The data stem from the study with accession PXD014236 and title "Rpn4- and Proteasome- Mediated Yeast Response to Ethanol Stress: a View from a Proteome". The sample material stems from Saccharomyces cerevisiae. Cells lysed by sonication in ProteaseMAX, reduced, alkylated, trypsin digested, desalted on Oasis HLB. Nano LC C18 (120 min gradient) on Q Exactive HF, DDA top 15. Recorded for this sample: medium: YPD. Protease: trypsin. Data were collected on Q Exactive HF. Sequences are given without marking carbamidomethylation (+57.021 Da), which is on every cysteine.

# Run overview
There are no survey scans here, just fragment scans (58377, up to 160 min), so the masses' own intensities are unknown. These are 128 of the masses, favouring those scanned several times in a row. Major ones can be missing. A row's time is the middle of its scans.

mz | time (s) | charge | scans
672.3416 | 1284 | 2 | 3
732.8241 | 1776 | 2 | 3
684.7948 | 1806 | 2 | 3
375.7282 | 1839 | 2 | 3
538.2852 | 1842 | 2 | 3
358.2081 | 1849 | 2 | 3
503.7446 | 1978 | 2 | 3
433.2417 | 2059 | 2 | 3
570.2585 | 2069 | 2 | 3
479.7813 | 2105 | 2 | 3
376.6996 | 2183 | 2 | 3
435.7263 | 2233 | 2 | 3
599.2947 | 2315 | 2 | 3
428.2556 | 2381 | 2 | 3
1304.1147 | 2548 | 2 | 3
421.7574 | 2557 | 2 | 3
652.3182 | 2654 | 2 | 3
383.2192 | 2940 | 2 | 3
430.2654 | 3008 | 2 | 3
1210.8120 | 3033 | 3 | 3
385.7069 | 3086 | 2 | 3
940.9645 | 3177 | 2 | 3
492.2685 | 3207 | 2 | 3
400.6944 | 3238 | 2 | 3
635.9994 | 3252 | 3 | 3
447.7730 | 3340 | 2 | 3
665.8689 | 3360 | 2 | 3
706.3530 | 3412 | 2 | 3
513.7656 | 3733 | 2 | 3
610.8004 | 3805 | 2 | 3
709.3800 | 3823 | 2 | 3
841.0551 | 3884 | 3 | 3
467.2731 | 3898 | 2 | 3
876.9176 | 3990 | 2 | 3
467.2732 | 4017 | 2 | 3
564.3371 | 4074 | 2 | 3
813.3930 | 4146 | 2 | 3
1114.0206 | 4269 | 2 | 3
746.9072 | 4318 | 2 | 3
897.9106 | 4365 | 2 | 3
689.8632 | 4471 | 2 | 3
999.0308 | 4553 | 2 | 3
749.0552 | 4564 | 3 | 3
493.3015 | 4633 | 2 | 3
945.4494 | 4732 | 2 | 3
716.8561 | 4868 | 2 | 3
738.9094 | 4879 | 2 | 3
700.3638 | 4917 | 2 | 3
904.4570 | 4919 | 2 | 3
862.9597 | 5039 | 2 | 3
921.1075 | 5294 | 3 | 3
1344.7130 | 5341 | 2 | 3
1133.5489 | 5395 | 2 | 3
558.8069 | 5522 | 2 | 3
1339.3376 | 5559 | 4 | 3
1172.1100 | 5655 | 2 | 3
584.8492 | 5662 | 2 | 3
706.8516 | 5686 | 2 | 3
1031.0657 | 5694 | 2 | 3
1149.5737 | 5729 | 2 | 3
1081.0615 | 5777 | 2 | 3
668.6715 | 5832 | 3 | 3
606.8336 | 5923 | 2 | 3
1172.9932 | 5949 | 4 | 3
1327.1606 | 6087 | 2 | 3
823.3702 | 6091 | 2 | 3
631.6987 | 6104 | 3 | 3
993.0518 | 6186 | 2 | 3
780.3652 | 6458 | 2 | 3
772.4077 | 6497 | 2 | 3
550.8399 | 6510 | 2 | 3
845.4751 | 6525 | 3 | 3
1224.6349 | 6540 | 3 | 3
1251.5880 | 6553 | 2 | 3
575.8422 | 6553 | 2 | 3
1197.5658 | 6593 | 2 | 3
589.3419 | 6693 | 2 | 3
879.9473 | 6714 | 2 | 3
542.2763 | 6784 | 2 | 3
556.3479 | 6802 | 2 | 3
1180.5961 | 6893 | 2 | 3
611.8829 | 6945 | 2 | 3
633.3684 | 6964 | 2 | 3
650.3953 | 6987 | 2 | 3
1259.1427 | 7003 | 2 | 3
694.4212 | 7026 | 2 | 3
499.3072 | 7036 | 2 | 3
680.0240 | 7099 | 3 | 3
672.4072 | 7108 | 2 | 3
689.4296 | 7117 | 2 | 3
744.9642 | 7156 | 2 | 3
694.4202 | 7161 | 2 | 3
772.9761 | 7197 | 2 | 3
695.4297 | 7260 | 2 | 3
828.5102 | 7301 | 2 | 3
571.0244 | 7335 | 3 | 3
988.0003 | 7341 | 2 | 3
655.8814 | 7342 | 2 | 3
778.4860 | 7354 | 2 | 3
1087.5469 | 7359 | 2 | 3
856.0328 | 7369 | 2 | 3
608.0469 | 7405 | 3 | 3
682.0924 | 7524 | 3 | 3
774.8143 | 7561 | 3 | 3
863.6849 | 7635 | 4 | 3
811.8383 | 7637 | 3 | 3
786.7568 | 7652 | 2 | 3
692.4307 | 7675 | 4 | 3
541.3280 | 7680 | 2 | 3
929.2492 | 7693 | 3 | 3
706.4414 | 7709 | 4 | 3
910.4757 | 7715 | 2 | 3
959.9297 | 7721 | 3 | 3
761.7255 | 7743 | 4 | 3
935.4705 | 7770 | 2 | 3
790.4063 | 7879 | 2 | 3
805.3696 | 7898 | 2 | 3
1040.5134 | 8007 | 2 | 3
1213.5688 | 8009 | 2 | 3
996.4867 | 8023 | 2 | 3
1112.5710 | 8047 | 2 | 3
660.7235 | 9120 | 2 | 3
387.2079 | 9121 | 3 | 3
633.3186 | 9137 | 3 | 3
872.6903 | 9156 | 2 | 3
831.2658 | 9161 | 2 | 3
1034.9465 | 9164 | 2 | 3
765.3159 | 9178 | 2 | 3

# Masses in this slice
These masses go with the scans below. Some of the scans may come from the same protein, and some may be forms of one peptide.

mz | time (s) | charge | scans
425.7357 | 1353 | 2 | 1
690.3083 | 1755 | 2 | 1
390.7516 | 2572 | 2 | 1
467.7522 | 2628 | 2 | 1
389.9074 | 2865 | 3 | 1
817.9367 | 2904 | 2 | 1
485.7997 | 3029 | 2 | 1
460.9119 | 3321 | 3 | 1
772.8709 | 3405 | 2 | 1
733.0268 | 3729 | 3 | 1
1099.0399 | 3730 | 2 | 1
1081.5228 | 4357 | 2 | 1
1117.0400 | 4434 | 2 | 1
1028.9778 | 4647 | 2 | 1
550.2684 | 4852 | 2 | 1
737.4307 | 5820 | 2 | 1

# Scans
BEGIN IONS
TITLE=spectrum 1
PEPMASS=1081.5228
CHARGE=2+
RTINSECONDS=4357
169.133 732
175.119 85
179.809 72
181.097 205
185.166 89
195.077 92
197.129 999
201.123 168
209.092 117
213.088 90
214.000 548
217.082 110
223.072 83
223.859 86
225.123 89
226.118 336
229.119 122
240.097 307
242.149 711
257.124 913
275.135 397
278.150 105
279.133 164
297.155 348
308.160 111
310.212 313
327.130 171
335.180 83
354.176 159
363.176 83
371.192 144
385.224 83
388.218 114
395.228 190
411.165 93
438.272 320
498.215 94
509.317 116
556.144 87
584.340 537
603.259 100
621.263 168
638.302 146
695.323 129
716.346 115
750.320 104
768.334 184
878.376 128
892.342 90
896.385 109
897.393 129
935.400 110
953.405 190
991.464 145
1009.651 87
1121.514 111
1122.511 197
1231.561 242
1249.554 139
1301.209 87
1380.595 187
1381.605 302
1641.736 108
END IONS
Fragment annotation:
mz,ion
275.135,y2
388.218,y3
584.340,y5
621.263,b5
768.334,b6
896.385,b8
953.405,b9
1121.514,b11
1249.554,b12
1380.595,b13
257.124,y2-H2O
371.192,y3-NH3
603.259,b5-H2O
750.320,b6-H2O
878.376,b8-H2O
935.400,b9-H2O
1231.561,b12-H2O
226.118,int AGP
297.155,int PAQ
310.212,int PVL
354.176,int GPAQ
363.176,int PQH
395.228,int PTPV
438.272,int PVLQ
638.302,int PQHFGA
1381.605,b13 13C
Assignment: EEPQHFGAGPAQMPTPVLQQ
Assignment confidence: near certain
From: Phosphoserine aminotransferase (SER1, P33330)

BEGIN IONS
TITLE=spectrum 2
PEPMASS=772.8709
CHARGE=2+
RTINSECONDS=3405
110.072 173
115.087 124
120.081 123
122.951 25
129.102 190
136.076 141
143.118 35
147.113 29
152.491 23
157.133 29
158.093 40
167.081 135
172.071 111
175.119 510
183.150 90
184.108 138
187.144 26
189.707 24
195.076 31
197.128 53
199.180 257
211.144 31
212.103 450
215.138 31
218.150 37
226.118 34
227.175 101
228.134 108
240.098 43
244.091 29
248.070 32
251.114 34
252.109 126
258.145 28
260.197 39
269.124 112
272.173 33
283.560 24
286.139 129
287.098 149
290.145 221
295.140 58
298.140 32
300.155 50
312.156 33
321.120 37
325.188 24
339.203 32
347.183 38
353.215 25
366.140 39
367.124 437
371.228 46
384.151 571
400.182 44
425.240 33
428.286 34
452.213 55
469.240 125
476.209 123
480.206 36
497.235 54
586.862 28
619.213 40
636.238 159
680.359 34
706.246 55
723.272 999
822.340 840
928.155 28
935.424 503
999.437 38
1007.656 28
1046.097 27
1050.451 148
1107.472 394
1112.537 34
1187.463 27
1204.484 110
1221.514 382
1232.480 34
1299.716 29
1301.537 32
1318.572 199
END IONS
Fragment annotation:
mz,ion
175.119,y1
290.145,y2
476.209,y4
636.238,y5
723.272,y6
822.340,y7
935.424,y8
1050.451,y9
1107.472,y10
1221.514,y11
1318.572,y12
227.175,b2
158.093,y1-NH3
619.213,y5-NH3
706.246,y6-NH3
1204.484,y11-NH3
1301.537,y12-NH3
199.180,a2
172.071,int NG
183.150,int LP-CO
184.108,int PN-CO
211.144,int LP
212.103,int PN
248.070,int SC
269.124,int PNG
286.139,int GDI
287.098,int NGD
325.188,int LPN
384.151,int PNGD
400.182,int NGDI
497.235,int PNGDI
Assignment: LLPNGDIVSCGEDR
Assignment confidence: near certain
From: Protein DOA1 (DOA1, P36037)

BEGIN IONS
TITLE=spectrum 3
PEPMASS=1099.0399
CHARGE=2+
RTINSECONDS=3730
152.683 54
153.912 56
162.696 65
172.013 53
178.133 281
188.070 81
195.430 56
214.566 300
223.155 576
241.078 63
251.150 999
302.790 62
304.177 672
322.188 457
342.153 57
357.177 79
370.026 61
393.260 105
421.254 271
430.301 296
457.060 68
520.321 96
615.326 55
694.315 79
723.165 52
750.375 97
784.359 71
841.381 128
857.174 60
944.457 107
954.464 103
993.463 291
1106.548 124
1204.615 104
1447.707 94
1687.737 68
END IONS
Fragment annotation:
mz,ion
430.301,y4
993.463,y9
1106.548,y10
1447.707,y13
251.150,b2
322.188,b3
421.254,b4
520.321,b5
750.375,b7
944.457,b9
1204.615,b11
304.177,b3-H2O
223.155,a2
393.260,a4
342.153,int GHF
Assignment: HLAVVDDGHFISCSNDGLIK
Assignment confidence: very likely
From: Protein DOA1 (DOA1, P36037)

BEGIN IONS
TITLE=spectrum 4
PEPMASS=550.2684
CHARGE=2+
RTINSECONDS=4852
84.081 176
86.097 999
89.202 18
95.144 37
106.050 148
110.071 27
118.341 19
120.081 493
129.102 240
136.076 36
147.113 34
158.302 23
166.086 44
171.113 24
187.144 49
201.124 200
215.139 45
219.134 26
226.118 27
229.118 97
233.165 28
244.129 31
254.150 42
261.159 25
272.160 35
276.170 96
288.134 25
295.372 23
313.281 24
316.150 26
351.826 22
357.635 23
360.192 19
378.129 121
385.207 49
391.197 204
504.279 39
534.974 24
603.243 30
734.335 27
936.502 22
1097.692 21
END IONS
Fragment annotation:
mz,ion
106.050,y1
219.134,y2
276.170,b2
391.197,b3
504.279,b4
201.124,y2-H2O
316.150,y3-H2O
244.129,b4-NH3++
229.118,int DI
233.165,int IF-CO
261.159,int IF
378.129,int FDD
84.081,immonium K-NH3
86.097,immonium L/I
120.081,immonium F
Assignment: FKDIFDDLS
Assignment confidence: very likely
From: Protein DOA1 (DOA1, P36037)

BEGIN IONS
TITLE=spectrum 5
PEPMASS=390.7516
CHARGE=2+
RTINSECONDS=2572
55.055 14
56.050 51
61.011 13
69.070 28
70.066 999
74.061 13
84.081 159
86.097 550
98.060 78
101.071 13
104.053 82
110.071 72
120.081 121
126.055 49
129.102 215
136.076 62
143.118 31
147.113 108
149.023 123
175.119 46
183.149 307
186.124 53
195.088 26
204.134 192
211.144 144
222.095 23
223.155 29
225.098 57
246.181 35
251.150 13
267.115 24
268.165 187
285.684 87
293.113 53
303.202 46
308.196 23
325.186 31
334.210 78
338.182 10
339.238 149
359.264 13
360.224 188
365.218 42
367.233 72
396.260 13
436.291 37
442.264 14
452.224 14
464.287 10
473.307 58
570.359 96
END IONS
Fragment annotation:
mz,ion
147.113,y1
204.134,y2
303.202,y3
360.224,y4
473.307,y5
570.359,y6
285.684,y6++
334.210,y7++
211.144,b2
308.196,b3
129.102,y1-H2O
186.124,y2-H2O
183.149,a2
268.165,int PIG
365.218,int PPIG
367.233,int PIGV
464.287,int PPIGV
70.066,immonium P
84.081,immonium K-NH3
86.097,immonium L/I
Assignment: IPPIGVGK
Assignment confidence: near certain
From: Phosphatidylinositol transfer protein PDR16 (PDR16, P53860)

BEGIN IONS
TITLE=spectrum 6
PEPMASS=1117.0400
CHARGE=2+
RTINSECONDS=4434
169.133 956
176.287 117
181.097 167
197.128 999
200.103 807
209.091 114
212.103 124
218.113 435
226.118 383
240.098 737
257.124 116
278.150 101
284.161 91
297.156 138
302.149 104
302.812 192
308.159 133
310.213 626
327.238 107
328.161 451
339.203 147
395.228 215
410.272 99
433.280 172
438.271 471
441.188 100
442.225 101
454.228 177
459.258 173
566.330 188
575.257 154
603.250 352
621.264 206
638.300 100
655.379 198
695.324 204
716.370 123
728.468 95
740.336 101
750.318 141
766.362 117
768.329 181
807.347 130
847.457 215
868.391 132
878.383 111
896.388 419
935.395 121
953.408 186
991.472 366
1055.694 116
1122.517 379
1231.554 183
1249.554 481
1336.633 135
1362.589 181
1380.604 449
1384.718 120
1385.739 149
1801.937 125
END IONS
Compared with scan 1, the neutral mass is about 71.03 Da heavier. Recurring here: scan 1's b5, b6, b8, b9, b12 and b13. Shifted by that mass: that scan's y3 to 459.258 (y4 here), y5 to 655.379 (y6 here).
Fragment annotation:
mz,ion
218.113,y2
459.258,y4
655.379,y6
621.264,b5
768.329,b6
896.388,b8
953.408,b9
1249.554,b12
1380.604,b13
200.103,y2-H2O
328.161,y3-H2O
442.225,y4-NH3
603.250,b5-H2O
750.318,b6-H2O
807.347,b7-H2O
878.383,b8-H2O
935.395,b9-H2O
1231.554,b12-H2O
1362.589,b13-H2O
740.336,a6
868.391,a8
226.118,int AGP
297.156,int PAQ
310.213,int PVL
395.228,int PTPV
438.271,int PVLQ
566.330,int PVLQQ
638.300,int PQHFGA
Assignment: EEPQHFGAGPAQMPTPVLQQA
Assignment confidence: very likely
From: Phosphoserine aminotransferase (SER1, P33330)

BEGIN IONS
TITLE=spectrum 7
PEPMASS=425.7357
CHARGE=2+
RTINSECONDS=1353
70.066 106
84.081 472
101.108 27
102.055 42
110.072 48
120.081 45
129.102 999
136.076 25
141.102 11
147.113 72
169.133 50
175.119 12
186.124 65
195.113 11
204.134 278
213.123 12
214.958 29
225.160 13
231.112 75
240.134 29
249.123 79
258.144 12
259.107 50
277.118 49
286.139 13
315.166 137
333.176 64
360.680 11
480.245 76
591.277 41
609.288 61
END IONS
Fragment annotation:
mz,ion
147.113,y1
204.134,y2
333.176,y3
480.245,y4
609.288,y5
129.102,y1-H2O
186.124,y2-H2O
315.166,y3-H2O
591.277,y5-H2O
225.160,b2-NH3
101.108,a1
84.081,immonium K-NH3
102.055,immonium E
120.081,immonium F
Assignment: KIEFEGK
Assignment confidence: near certain
From: Protein DOA1 (DOA1, P36037)

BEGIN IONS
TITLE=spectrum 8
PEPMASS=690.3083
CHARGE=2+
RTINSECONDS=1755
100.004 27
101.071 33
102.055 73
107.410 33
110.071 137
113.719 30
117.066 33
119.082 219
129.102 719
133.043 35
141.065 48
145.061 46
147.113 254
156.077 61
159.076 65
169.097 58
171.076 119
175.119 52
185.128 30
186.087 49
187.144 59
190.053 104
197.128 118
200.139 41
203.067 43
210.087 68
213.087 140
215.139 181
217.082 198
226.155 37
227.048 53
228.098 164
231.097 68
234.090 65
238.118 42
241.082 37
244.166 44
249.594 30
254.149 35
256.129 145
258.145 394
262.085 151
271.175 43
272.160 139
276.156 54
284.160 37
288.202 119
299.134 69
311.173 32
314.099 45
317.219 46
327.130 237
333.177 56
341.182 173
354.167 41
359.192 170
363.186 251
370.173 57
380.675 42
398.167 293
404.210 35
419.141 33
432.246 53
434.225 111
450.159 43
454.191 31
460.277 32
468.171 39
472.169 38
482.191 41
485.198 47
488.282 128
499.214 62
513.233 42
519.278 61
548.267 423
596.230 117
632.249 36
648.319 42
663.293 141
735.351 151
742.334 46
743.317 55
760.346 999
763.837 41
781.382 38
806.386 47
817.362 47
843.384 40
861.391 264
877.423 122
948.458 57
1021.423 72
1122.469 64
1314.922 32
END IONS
Fragment annotation:
mz,ion
147.113,y1
276.156,y2
363.186,y3
434.225,y4
548.267,y5
663.293,y6
760.346,y7
380.675,y7++
861.391,y8
1021.423,y9
1122.469,y10
145.061,b2
258.145,b3
359.192,b4
129.102,y1-H2O
742.334,y7-H2O
743.317,y7-NH3
843.384,y8-H2O
341.182,b4-H2O
117.066,a2
254.149,int GLT-H2O
272.160,int GLT
327.130,int PDN
398.167,int PDNA
485.198,int PDNAS
102.055,immonium E
133.043,immonium C(cam)
Assignment: SGLTCTPDNASEK
Assignment confidence: near certain
From: S-formylglutathione hydrolase (YJL068C, P40363)

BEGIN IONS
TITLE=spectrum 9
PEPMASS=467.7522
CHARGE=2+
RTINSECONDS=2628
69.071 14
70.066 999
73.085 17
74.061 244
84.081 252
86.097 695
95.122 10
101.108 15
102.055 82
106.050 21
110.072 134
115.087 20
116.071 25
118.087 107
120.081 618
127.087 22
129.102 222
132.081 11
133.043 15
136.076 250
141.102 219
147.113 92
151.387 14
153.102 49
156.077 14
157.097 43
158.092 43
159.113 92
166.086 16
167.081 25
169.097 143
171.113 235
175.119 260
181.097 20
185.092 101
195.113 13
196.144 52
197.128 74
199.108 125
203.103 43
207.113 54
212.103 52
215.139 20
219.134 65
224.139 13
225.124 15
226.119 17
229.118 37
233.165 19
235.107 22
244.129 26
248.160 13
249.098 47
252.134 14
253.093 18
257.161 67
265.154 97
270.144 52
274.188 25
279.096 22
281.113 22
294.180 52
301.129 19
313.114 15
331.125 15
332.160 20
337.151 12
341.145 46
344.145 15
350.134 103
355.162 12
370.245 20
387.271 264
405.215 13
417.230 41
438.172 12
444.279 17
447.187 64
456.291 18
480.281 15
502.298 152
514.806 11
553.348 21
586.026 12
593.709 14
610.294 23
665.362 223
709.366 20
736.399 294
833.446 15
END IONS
Fragment annotation:
mz,ion
175.119,y1
274.188,y2
387.271,y3
502.298,y4
665.362,y5
736.399,y6
833.446,y7
417.230,y7++
199.108,b2
270.144,b3
158.092,y1-NH3
257.161,y2-NH3
370.245,y3-NH3
181.097,b2-H2O
252.134,b3-H2O
74.061,a1
171.113,a2
141.102,int PA-CO
169.097,int PA
207.113,int AY-CO
229.118,int DI
235.107,int AY
279.096,int YD
332.160,int PAY
350.134,int AYD
447.187,int PAYD
70.066,immonium P
86.097,immonium L/I
136.076,immonium Y
Assignment: TPAYDIVR
Assignment confidence: near certain
From: Protein DOA1 (DOA1, P36037)

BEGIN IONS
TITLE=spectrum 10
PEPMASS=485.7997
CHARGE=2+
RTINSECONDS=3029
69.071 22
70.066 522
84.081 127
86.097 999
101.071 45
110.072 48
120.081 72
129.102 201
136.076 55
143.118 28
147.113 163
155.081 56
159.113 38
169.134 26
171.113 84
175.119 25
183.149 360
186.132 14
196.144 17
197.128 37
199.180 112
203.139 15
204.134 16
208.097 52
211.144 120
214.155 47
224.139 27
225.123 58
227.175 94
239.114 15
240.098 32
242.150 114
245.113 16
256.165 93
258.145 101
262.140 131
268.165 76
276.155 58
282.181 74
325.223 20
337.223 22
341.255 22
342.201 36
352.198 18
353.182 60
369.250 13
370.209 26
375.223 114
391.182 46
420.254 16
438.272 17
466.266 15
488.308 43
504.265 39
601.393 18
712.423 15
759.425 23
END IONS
Fragment annotation:
mz,ion
147.113,y1
262.140,y2
375.223,y3
488.308,y4
601.393,y5
242.150,b2
370.209,b3
129.102,y1-H2O
245.113,y2-NH3
712.423,y6-NH3
420.254,y7-H2O++
224.139,b2-H2O
225.123,b2-NH3
352.198,b3-H2O
353.182,b3-NH3
466.266,b4-NH3
214.155,a2
342.201,int ILD
84.081,immonium K-NH3
86.097,immonium L/I
101.071,immonium Q
Assignment: LQQLILDK
Assignment confidence: near certain
From: ARF guanine-nucleotide exchange factor 2 (GEA2, P39993)

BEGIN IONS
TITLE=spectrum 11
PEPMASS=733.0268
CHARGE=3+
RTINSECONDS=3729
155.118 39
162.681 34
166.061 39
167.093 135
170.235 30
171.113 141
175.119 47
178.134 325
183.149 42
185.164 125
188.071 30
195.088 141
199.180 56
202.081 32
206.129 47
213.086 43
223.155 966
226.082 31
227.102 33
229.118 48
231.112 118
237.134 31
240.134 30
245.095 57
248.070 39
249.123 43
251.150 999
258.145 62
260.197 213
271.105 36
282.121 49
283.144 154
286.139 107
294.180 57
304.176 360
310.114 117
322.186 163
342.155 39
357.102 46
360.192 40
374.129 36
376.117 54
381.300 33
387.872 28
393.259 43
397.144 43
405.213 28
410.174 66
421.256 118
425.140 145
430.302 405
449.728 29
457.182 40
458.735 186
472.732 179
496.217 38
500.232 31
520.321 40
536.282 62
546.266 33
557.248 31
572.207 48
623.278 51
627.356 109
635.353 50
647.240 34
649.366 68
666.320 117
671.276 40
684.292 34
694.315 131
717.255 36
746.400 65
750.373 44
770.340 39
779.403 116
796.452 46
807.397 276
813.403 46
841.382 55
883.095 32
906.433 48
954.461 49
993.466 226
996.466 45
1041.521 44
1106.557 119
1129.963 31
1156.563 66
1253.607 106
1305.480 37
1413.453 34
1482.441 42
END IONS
The same neutral mass as scan 3, at another charge and at about the same time. The peaks in common include scan 3's b2, b3, b4, b5, b7, y4, y9 and y10.
Fragment annotation:
mz,ion
260.197,y2
430.302,y4
746.400,y7
906.433,y8
993.466,y9
1106.557,y10
1253.607,y11
251.150,b2
322.186,b3
421.256,b4
520.321,b5
635.353,b6
750.373,b7
807.397,b8
472.732,b9++
546.266,b10++
304.176,b3-H2O
223.155,a2
393.259,a4
779.403,a8
167.093,int GH-CO
171.113,int AV
195.088,int GH
202.081,int SN
248.070,int SC
286.139,int DGL
310.114,int DGH
342.155,int GHF
374.129,int SNDG
425.140,int DDGH
457.182,int DGHF
Assignment: HLAVVDDGHFISCSNDGLIK
Assignment confidence: near certain
From: Protein DOA1 (DOA1, P36037)

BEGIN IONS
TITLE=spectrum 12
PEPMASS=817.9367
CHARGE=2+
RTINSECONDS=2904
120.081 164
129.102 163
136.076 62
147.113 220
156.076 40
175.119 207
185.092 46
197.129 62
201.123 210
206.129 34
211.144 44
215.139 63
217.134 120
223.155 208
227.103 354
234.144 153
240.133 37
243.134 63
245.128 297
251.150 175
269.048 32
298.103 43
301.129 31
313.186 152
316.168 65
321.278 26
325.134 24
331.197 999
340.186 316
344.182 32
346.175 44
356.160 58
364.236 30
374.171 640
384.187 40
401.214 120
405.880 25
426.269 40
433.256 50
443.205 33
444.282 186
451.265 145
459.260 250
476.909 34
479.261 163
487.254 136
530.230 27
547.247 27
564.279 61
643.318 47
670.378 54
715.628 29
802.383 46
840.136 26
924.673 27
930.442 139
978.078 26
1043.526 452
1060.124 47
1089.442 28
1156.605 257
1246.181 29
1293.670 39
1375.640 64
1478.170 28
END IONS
Fragment annotation:
mz,ion
175.119,y1
401.214,y3
564.279,y4
802.383,y6
930.442,y7
1043.526,y8
1156.605,y9
1293.670,y10
479.261,b4
384.187,y3-NH3
547.247,y4-NH3
459.260,b8-NH3++
201.123,a2
451.265,a4
364.236,int LHI
136.076,immonium Y
Assignment: EVLHILQTHYPER
Assignment confidence: near certain
From: Phosphatidylinositol transfer protein PDR16 (PDR16, P53860)

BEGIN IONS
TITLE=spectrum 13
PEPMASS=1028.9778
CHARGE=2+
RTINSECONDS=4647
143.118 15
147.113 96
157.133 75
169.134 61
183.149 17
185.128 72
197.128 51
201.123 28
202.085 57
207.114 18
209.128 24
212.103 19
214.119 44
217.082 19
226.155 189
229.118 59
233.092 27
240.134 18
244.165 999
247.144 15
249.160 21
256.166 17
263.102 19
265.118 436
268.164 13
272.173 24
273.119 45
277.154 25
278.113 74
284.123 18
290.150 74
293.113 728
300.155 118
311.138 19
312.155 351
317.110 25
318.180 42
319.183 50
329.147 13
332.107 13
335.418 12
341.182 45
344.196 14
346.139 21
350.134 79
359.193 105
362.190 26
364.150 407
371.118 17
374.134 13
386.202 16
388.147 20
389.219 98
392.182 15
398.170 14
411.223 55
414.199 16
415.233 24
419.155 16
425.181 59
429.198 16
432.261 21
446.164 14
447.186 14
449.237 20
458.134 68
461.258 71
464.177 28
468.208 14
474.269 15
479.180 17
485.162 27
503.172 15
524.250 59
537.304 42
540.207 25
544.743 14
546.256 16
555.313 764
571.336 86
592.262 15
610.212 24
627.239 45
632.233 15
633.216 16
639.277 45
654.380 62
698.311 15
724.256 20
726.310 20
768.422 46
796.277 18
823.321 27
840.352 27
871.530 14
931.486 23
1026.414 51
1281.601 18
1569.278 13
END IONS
Fragment annotation:
mz,ion
147.113,y1
244.165,y2
359.193,y3
555.313,y5
654.380,y6
768.422,y7
931.486,y8
293.113,b2
364.150,b3
592.262,b5
226.155,y2-H2O
341.182,y3-H2O
537.304,y5-H2O
346.139,b3-H2O
265.118,a2
157.133,int AL-CO
169.134,int VP-CO
185.128,int AL
197.128,int VP
201.123,int LD-CO
214.119,int NV
229.118,int LD
263.102,int DF
273.119,int ANS
278.113,int YN
300.155,int ALD
311.138,int FY
312.155,int PVD
317.110,int NSD
350.134,int SDF
388.147,int DANS
411.223,int VPVD
414.199,int LDAN
425.181,int FYN
429.198,int EALD
464.177,int NSDF
524.250,int FYNV
540.207,int DFYN
Assignment: YEALDANSDFYNVPVDPK
Assignment confidence: near certain
From: Phosphoserine aminotransferase (SER1, P33330)

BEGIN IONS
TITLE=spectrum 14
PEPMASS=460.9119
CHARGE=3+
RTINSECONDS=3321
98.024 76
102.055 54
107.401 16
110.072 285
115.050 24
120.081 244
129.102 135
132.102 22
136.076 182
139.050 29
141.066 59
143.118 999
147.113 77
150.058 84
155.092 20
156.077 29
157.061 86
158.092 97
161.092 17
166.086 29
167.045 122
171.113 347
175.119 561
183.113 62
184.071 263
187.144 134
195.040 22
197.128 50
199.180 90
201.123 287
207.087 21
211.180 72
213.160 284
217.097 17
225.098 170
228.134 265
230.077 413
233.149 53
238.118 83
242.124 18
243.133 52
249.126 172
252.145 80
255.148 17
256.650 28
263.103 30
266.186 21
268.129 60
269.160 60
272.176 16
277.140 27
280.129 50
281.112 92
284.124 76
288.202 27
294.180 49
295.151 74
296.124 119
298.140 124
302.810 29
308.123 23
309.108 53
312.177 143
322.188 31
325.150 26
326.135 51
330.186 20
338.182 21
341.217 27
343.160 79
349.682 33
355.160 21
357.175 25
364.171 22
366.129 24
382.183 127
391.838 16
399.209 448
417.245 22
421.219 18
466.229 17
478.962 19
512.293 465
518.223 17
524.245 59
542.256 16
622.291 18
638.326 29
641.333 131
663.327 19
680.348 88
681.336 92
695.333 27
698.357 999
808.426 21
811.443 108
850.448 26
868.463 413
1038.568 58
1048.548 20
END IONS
Fragment annotation:
mz,ion
175.119,y1
312.177,y2
399.209,y3
512.293,y4
256.650,y4++
641.333,y5
698.357,y6
349.682,y6++
811.443,y7
868.463,y8
1038.568,y10
230.077,b2
343.160,b3
158.092,y1-NH3
295.151,y2-NH3
382.183,y3-NH3
680.348,y6-H2O
681.336,y6-NH3
850.448,y8-H2O
325.150,b3-H2O
326.135,b3-NH3
143.118,int IG-CO
171.113,int IG
183.113,int IS-H2O
201.123,int IS
207.087,int SH-H2O
225.098,int SH
228.134,int GLG
243.133,int EI
338.182,int ISH
341.217,int IGLG
357.175,int GIGE
102.055,immonium E
110.072,immonium H
Assignment: NDIGLGIGEISHR
Assignment confidence: near certain
From: Phosphoserine aminotransferase (SER1, P33330)

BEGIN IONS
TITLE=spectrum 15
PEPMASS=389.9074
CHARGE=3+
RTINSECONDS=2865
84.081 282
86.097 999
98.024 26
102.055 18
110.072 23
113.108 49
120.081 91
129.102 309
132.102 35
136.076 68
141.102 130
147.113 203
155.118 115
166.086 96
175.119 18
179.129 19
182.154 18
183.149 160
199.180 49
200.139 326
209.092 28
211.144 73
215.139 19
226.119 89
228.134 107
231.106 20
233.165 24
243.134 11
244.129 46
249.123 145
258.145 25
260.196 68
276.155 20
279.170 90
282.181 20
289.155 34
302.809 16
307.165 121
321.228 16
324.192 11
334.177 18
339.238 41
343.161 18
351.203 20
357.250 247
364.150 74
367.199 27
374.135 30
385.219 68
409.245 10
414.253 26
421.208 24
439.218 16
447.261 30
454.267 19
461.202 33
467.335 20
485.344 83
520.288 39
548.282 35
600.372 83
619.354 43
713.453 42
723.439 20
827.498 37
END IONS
Fragment annotation:
mz,ion
147.113,y1
260.196,y2
357.250,y3
179.129,y3++
485.344,y4
600.372,y5
713.453,y6
827.498,y7
414.253,y7++
228.134,b2
129.102,y1-H2O
339.238,y3-H2O
467.335,y4-H2O
324.192,b3-NH3
200.139,a2
183.149,int PI-CO
211.144,int PI
244.129,int DK
343.161,int NID
454.267,int IDKP
84.081,immonium K-NH3
86.097,immonium L/I
Assignment: NLINIDKPIK
Assignment confidence: near certain
From: Phosphatidylinositol transfer protein PDR16 (PDR16, P53860)

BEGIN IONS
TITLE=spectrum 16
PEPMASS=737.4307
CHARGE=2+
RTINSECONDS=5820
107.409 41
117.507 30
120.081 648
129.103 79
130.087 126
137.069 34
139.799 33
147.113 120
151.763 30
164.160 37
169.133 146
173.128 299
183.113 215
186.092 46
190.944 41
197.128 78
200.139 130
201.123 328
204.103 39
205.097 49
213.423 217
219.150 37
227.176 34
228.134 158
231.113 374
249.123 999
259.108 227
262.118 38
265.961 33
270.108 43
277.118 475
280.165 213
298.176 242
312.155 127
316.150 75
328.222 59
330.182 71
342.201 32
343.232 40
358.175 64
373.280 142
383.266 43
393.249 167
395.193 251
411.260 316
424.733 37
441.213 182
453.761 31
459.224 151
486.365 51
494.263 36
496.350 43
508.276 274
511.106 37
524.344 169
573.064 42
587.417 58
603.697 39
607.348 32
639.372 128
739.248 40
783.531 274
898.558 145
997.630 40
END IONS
Fragment annotation:
mz,ion
147.113,y1
373.280,y3
486.365,y4
587.417,y5
783.531,y7
898.558,y8
997.630,y9
277.118,b2
129.103,y1-H2O
130.087,y1-NH3
383.266,y7-H2O++
259.108,b2-H2O
358.175,b3-H2O
459.224,b4-H2O
249.123,a2
169.133,int PV-CO
173.128,int VT-CO
183.113,int VT-H2O
197.128,int PV
201.123,int VT
227.176,int II
280.165,int PVT-H2O
298.176,int PVT
312.155,int VDP
316.150,int TVD
328.222,int TII
411.260,int PVTI
524.344,int PVTII
120.081,immonium F
Assignment: EFVTVDPVTIIIK
Assignment confidence: near certain
From: ARF guanine-nucleotide exchange factor 2 (GEA2, P39993)

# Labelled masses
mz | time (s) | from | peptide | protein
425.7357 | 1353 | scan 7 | KIEFEGK | DOA1
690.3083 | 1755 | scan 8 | SGLTCTPDNASEK | YJL068C
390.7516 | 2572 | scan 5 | IPPIGVGK | PDR16
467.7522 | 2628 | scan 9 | TPAYDIVR | DOA1
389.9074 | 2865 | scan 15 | NLINIDKPIK | PDR16
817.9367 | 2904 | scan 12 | EVLHILQTHYPER | PDR16
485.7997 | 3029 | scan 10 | LQQLILDK | GEA2
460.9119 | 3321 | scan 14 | NDIGLGIGEISHR | SER1
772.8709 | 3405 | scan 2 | LLPNGDIVSCGEDR | DOA1
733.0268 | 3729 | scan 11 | HLAVVDDGHFISCSNDGLIK | DOA1
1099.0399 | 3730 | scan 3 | HLAVVDDGHFISCSNDGLIK | DOA1
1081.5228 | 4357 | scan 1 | EEPQHFGAGPAQMPTPVLQQ | SER1
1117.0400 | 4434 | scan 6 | EEPQHFGAGPAQMPTPVLQQA | SER1
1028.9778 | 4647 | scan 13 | YEALDANSDFYNVPVDPK | SER1
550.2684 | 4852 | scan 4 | FKDIFDDLS | DOA1
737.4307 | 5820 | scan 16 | EFVTVDPVTIIIK | GEA2

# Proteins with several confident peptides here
- Scans 1, 6, 13 and 14: 4 peptides of Phosphoserine aminotransferase (SER1, P33330). These scans cover residues 6-26, 34-46 and 309-326 of its 395 residues.
- Scans 2, 3, 4, 7, 9 and 11: 5 peptides of Protein DOA1 (DOA1, P36037). These scans cover residues 184-203, 228-241, 377-383, 534-541 and 707-715 of its 715 residues.
- Scans 5, 12 and 15: 3 peptides of Phosphatidylinositol transfer protein PDR16 (PDR16, P53860). These scans cover residues 17-26 and 216-236 of its 351 residues.
- Scans 10 and 16: 2 peptides of ARF guanine-nucleotide exchange factor 2 (GEA2, P39993). These scans cover residues 5-17 and 1401-1408 of its 1459 residues.